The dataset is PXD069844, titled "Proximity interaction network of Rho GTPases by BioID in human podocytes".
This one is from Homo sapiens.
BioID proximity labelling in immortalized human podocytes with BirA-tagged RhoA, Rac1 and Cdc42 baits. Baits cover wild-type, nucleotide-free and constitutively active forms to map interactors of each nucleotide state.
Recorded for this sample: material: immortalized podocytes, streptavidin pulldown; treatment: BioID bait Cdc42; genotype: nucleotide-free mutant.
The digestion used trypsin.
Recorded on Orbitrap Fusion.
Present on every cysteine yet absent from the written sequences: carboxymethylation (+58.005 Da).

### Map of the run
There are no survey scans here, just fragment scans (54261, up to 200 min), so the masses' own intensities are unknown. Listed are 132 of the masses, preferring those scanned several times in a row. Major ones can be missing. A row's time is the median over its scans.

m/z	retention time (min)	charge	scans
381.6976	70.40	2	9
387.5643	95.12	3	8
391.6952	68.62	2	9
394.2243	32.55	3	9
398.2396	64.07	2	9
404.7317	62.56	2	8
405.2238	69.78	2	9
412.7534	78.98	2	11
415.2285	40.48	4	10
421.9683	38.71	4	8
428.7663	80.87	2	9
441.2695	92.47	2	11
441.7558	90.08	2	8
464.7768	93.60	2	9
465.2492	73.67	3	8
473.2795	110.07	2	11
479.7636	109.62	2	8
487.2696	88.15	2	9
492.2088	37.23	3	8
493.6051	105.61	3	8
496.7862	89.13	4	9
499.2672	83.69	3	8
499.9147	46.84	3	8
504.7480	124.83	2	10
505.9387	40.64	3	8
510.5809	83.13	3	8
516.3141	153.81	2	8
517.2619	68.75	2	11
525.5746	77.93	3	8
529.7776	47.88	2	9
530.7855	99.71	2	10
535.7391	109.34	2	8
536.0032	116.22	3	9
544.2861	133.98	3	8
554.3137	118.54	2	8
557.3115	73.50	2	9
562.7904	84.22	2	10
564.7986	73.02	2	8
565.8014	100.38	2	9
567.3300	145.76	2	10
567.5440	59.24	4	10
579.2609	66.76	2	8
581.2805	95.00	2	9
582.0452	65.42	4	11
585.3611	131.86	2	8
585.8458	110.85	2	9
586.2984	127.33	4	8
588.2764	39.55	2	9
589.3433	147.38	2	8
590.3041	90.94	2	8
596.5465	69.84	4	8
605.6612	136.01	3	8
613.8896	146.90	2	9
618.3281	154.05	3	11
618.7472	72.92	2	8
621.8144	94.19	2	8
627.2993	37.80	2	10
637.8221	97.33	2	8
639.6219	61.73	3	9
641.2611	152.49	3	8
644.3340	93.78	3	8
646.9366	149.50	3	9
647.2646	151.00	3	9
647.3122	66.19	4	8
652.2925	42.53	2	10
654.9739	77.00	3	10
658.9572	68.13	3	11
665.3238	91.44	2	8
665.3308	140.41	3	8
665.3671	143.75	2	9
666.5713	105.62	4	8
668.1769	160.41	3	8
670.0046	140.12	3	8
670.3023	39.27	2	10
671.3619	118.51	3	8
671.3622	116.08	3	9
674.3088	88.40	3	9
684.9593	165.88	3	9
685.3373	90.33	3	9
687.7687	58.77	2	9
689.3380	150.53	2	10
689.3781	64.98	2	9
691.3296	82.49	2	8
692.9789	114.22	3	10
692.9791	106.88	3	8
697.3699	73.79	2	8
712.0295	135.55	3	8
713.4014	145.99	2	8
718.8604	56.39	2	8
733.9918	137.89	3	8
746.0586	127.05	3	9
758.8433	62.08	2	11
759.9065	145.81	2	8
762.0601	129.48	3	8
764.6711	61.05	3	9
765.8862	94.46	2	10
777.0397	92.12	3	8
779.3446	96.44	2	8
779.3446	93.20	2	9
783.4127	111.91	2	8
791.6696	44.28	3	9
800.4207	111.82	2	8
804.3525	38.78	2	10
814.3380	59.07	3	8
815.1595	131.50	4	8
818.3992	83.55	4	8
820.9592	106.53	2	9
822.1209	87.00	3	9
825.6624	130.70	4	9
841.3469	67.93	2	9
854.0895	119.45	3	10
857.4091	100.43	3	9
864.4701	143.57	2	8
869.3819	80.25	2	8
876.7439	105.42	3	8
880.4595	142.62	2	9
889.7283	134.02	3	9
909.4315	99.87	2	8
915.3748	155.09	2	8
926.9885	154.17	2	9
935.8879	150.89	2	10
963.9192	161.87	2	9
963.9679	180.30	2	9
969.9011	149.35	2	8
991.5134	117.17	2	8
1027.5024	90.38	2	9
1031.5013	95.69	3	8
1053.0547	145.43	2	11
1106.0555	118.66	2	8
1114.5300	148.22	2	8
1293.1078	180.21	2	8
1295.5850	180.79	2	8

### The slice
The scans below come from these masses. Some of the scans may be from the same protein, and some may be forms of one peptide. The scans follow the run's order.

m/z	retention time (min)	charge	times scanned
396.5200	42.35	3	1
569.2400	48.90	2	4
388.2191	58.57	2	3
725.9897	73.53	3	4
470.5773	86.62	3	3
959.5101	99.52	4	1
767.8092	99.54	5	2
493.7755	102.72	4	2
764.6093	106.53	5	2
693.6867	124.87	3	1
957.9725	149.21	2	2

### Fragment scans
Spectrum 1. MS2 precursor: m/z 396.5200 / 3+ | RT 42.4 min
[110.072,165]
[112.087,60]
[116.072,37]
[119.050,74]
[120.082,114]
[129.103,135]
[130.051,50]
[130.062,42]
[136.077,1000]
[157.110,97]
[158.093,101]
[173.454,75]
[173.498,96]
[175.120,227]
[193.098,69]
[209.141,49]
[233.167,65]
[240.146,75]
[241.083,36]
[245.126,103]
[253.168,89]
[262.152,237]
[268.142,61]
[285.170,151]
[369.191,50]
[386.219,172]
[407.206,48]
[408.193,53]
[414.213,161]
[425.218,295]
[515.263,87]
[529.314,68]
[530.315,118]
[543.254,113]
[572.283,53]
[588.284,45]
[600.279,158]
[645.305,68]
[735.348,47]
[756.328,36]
Peak assignments: imm(Y) at 136.077; y3 at 425.218; y2 at 262.152; y1 at 175.120; a3 at 386.219; b3 at 414.213; b5 at 600.279; b2 at 285.170; b4 at 543.254; y2-NH3 at 245.126; y1-NH3 at 158.093; y1-H2O at 157.110; a4 at 515.263; y5 at 645.305; b2-NH3 at 268.142; imm(R-NH3) at 112.087; y3-NH3 at 408.193; a5 at 572.283; y3-H2O at 407.206; y4 at 588.284
Peptide call: RQEEGYYSR
Probability correct: 0.99
From: Afadin (AFDN, P55196)

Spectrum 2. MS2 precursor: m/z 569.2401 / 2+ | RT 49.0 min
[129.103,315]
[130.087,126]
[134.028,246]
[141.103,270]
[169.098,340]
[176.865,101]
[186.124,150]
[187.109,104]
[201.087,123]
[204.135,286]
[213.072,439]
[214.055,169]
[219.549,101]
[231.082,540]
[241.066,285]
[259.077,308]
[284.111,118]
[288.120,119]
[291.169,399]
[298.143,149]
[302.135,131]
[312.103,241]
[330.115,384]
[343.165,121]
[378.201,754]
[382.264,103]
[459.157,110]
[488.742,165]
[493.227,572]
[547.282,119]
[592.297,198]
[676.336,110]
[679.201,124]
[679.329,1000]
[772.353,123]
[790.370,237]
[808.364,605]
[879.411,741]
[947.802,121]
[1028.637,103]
Peak assignments: y7 at 679.329; y4 at 378.201; y9 at 879.411; y8 at 808.364; y5 at 493.227; a2 at 231.082; y3 at 291.169; b3 at 330.115; int. PA at 169.098; y1-H2O at 129.103; b2 at 259.077; y2 at 204.135; b2-H2O at 241.066; int. PA-CO at 141.103; a1 at 134.028; b3-H2O at 312.103; y8-H2O at 790.370; y6 at 592.297; y2-H2O at 186.124; int. PAE at 298.143; int. SVD at 302.135; y1-NH3 at 130.087; int. AE at 201.087; int. AES at 288.120; b4 at 459.157; y2-NH3 at 187.109
Peptide call: CPAESVDSSGK
Probability correct: 0.99
From: Ankycorbin (RAI14, Q9P0K7)

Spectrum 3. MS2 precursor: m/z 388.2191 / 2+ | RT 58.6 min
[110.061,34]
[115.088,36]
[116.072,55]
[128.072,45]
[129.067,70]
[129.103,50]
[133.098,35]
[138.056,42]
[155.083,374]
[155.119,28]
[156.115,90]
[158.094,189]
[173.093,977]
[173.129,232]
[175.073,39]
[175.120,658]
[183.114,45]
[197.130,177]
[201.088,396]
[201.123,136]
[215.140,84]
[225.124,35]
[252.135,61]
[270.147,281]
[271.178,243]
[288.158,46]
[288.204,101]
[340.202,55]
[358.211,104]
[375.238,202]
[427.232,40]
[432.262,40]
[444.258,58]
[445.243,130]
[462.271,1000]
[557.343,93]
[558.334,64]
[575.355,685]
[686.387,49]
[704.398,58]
Peak assignments: y4 at 462.271; a2 at 173.093; y5 at 575.355; y1 at 175.120; b2 at 201.088; int. ISS-H2O at 270.147; y2-NH3 at 271.178; int. IS-CO at 173.129; y3 at 375.238; y1-NH3 at 158.094; int. IS at 201.123; y4-NH3 at 445.243; y3-NH3 at 358.211; y2 at 288.204; y5-H2O at 557.343; y5-NH3 at 558.334; y6 at 704.398; y4-H2O at 444.258; y6-H2O at 686.387; int. ISS at 288.158; int. IS-H2O at 183.114; int. SS at 175.073
Peptide call: AEISSIR
Probability correct: 0.50
Other contenders: AELSSIR [0.50]
These differ only by I and L, which have the same mass.
From: Ankycorbin (RAI14, Q9P0K7) (or a close relative)

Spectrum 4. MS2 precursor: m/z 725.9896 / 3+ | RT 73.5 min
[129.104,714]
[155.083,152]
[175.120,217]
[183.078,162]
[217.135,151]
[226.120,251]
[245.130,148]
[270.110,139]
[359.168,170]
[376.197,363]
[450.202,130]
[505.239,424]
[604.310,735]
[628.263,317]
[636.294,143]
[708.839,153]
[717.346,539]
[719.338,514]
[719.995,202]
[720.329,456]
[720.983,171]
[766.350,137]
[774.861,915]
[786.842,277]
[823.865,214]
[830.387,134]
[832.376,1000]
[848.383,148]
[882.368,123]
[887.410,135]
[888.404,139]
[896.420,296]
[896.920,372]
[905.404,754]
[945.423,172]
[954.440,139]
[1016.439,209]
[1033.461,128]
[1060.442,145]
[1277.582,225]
Peak assignments: y14^2+ at 832.376; y13^2+ at 774.861; y8 at 905.404; y5 at 604.310; y12^2+ at 717.346; y6 at 719.338; p-H2O^3+ M+1 at 720.329; y4 at 505.239; y15^2+ M+1 at 896.920; y3 at 376.197; b6 at 628.263; y15^2+ at 896.420; b14^2+ at 786.842; y11 at 1277.582; y1 at 175.120; y14-NH3^2+ at 823.865; y9-NH3 at 1016.439; p-H2O^3+ at 719.995; y16-NH3^2+ at 945.423; y3-NH3 at 359.168; b2 at 183.078; y12-NH3^2+ at 708.839; a2 at 155.083; y2-NH3 at 245.130; y7 at 848.383; b11^2+ at 636.294; b3 at 270.110; y13-NH3^2+ at 766.350; y15-H2O^2+ at 887.410; b8^2+ at 450.202; y9 at 1033.461; b8-NH3 at 882.368
Peptide call: [Gln->pyro-Glu]-QASDKDDRPFQGEDVENSR
Probability correct: 0.99
From: Afadin (AFDN, P55196)

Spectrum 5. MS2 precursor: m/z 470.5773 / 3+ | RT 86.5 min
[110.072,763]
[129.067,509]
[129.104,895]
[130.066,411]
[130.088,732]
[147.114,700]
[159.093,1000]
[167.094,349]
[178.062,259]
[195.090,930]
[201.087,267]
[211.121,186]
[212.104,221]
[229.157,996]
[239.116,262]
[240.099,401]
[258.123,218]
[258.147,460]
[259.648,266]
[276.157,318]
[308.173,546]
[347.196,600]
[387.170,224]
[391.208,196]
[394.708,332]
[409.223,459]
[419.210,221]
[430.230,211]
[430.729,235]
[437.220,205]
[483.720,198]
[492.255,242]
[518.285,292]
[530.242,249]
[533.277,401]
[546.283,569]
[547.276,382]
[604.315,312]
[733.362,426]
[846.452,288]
Peak assignments: imm(W) at 159.093; int. GH at 195.090; y1-H2O at 129.104; imm(H) at 110.072; y1-NH3 at 130.088; y1 at 147.114; y3 at 347.196; b5-H2O at 546.283; int. LGH at 308.173; y2-H2O at 258.147; b4-H2O at 409.223; y6 at 733.362; b2-NH3 at 240.099; y4 at 533.277; int. GH-CO at 167.094; b7-H2O^2+ at 394.708; y2 at 276.157; y5 at 604.315; y7 at 846.452; int. EA at 201.087; b2-H2O at 239.116; y8^2+ at 492.255; int. EAW at 387.170; b8-H2O^2+ at 430.230; int. GHIE at 437.220
Peptide call: QQLGHIEAWAEK
Probability correct: 0.99
From: Afadin (AFDN, P55196)

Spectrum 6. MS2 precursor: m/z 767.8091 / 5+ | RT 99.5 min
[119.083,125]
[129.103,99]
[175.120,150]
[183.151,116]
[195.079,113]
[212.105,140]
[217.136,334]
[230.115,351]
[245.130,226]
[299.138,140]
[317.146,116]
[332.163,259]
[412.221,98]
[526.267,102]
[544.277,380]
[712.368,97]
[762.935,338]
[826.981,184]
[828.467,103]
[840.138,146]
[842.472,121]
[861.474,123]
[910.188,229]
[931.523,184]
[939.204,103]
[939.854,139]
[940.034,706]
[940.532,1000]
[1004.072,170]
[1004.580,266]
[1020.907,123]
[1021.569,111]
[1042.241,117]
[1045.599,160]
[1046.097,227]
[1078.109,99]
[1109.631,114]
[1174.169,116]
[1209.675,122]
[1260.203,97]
Peak assignments: y16^2+ M+1 at 940.532; y16^2+ at 940.034; b5 at 544.277; b2 at 230.115; y13^2+ at 762.935; int. PF-CO at 217.136; y17^2+ M+1 at 1004.580; int. PFS at 332.163; int. PF at 245.130; y24^3+ at 931.523; y14^2+ at 826.981; y17^2+ at 1004.072; y1 at 175.120; b3-H2O at 299.138; b2-H2O at 212.105; y22^3+ at 861.474; y7 at 842.472; b3 at 317.146; y9-NH3 at 1109.631; b5-H2O at 526.267; b4-H2O at 412.221; b7 at 712.368
Peptide call: TQSLNPAPFSPLTAQQM[Oxidation]KPEKPSTLQRPQETVIR
Probability correct: 0.90
From: Afadin (AFDN, P55196)

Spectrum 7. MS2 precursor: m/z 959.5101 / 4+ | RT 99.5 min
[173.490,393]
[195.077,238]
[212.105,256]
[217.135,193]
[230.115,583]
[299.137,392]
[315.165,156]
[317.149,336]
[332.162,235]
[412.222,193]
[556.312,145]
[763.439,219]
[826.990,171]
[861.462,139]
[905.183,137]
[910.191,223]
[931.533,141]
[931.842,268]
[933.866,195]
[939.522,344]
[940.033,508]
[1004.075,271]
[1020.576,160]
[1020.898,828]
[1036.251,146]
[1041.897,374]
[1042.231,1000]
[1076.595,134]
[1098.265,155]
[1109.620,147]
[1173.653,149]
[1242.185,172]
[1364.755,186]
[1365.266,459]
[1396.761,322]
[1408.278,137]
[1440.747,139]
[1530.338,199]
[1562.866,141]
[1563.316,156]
The same neutral mass as scan 6, in a different charge state and at about the same time. The peaks in common include that scan's b2, b3, y14^2+, y16^2+, y17^2+ and y22^3+.
Peak assignments: y27^3+ M+1 at 1042.231; b2 at 230.115; y16^2+ at 940.033; b3-H2O at 299.137; y27^3+ at 1041.897; b3 at 317.149; y24^2+ at 1396.761; y17^2+ at 1004.075; b2-H2O at 212.105; int. PFS at 332.162; b4-H2O at 412.222; y14^2+ at 826.990; y31^3+ at 1173.653; y9-NH3 at 1109.620; y16-NH3^2+ at 931.533; y22^3+ at 861.462
Peptide call: TQSLNPAPFSPLTAQQM[Oxidation]KPEKPSTLQRPQETVIR
Probability correct: 0.60
Other contenders: other [0.40]
From: Afadin (AFDN, P55196), if the peptide is right

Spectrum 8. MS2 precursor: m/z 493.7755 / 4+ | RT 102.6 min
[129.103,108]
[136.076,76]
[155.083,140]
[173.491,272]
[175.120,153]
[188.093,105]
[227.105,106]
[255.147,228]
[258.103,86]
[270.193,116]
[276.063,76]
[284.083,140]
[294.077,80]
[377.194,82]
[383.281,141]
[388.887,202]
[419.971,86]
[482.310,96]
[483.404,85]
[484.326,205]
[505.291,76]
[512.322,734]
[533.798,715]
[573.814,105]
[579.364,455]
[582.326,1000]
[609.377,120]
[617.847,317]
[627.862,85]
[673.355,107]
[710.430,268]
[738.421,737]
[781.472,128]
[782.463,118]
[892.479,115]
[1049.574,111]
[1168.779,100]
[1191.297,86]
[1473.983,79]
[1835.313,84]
Peak assignments: y10^2+ at 582.326; b6 at 738.421; b4 at 512.322; y9^2+ at 533.798; y5 at 579.364; y11^2+ at 617.847; a6 at 710.430; y2-NH3 at 255.147; a4 at 484.326; y1 at 175.120; b3 at 383.281; int. PG at 155.083; b5 at 609.377; b2 at 270.193; y9-NH3 at 1049.574; y12-H2O^2+ at 673.355; int. EP at 227.105; y10-NH3^2+ at 573.814; y4 at 482.310; y8^2+ at 505.291
Peptide call: RLLEPEAPGLCRPPLPR
Probability correct: 0.99
From: Afadin (AFDN, P55196)

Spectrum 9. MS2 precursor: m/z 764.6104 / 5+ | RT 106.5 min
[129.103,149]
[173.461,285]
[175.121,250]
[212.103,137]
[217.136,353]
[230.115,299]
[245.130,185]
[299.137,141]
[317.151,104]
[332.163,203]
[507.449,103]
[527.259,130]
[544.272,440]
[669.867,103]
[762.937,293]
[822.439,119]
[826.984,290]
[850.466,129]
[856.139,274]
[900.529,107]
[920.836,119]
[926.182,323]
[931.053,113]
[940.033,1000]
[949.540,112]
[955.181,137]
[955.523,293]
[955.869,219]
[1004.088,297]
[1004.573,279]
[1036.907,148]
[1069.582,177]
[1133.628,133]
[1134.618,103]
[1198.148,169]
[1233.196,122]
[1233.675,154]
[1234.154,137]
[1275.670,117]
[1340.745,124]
Relative to scan 6, this peptide measures about 15.99 Da lighter. The peaks in common include that scan's b2, b3, b5, y1, y13^2+, y14^2+, y16^2+ and y17^2+. Moved by the same mass, divided by the ion's charge: scan 6's y22^3+ to 856.139, y24^3+ to 926.182.
Peak assignments: y16^2+ at 940.033; b5 at 544.272; int. PF-CO at 217.136; y24^3+ at 926.182; b2 at 230.115; y17^2+ at 1004.088; p^4+ at 955.523; y13^2+ at 762.937; y14^2+ at 826.984; y22^3+ at 856.139; y1 at 175.121; int. PFS at 332.163; int. PF at 245.130; y18^2+ at 1069.582; b3-H2O at 299.137; y25^3+ at 955.181; b2-H2O at 212.103; y19^2+ at 1133.628; b5-NH3 at 527.259; y11 at 1340.745; y21^2+ at 1233.196; y21^3+ at 822.439; b3 at 317.151
Peptide call: TQSLNPAPFSPLTAQQMKPEKPSTLQRPQETVIR
Probability correct: 0.90
From: Afadin (AFDN, P55196)

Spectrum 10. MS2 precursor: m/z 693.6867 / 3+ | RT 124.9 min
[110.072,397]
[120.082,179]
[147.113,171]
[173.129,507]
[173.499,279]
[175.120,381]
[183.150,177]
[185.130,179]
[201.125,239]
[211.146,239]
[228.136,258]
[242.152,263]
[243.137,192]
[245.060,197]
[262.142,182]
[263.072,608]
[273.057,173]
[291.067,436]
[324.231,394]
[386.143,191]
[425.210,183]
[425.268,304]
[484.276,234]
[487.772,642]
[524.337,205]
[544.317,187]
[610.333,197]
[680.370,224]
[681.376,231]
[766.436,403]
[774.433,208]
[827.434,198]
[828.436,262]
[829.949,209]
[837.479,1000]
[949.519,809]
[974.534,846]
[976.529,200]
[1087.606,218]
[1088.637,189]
Peak assignments: y7 at 837.479; y8 at 974.534; y8^2+ at 487.772; a2 at 263.072; b2 at 291.067; y6 at 766.436; imm(H) at 110.072; y1 at 175.120; y3 at 425.268; int. LQ at 242.152; int. QV at 228.136; y9 at 1087.606; y14-NH3^2+ at 829.949; y13^2+ at 774.433; y4 at 524.337; int. LE at 243.137; b3-H2O at 386.143; y9^2+ at 544.317; int. AL at 185.130; imm(F) at 120.082; b2-H2O at 273.057
Peptide call: ECLQALEFLHANQVIHR
Probability correct: 0.99
From: Serine/threonine-protein kinase PAK 2 (PAK2, Q13177)

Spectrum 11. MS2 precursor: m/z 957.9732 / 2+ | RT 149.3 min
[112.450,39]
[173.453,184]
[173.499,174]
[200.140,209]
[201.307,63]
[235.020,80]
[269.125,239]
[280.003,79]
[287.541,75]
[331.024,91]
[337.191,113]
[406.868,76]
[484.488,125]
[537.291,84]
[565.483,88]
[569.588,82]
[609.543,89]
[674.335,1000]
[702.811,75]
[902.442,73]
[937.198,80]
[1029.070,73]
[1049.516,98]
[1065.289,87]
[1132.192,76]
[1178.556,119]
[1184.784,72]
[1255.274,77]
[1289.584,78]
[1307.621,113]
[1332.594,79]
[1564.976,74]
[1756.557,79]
Peak assignments: y5 at 674.335; int. PNG at 269.125; a2 at 200.140; y9 at 1178.556; y8 at 1049.516; y10-NH3 at 1289.584; y7 at 902.442
Peptide call: NIPNGLQEFLDPLCQR
Probability correct: 0.90
From: Afadin (AFDN, P55196)

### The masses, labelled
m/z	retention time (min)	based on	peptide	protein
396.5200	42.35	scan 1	RQEEGYYSR	AFDN
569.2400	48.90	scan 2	CPAESVDSSGK	RAI14
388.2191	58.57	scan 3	AEISSIR (I or L uncertain)	RAI14 (or a close relative)
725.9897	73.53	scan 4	[Gln->pyro-Glu]-QASDKDDRPFQGEDVENSR	AFDN
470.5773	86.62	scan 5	QQLGHIEAWAEK	AFDN
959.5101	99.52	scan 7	TQSLNPAPFSPLTAQQM[Oxidation]KPEKPSTLQRPQETVIR (uncertain)	AFDN, if the peptide is right
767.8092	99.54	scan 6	TQSLNPAPFSPLTAQQM[Oxidation]KPEKPSTLQRPQETVIR	AFDN
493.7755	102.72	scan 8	RLLEPEAPGLCRPPLPR	AFDN
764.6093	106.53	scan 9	TQSLNPAPFSPLTAQQMKPEKPSTLQRPQETVIR	AFDN
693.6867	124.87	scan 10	ECLQALEFLHANQVIHR	PAK2
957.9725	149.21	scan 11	NIPNGLQEFLDPLCQR	AFDN

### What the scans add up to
- Scans 1, 4, 5, 6, 8, 9 and 11: 6 peptides of Afadin (AFDN, P55196). These scans cover residues 179-197, 821-832, 947-962, 1446-1479, 1651-1659 and 1674-1690 of its 1824 residues. Scan 7 may belong here too.
- Scans 2 and 3: 2 peptides of Ankycorbin (RAI14, Q9P0K7). These scans cover residues 110-120 and 314-320 of its 980 residues. 1 of the peptides could also come from a close relative.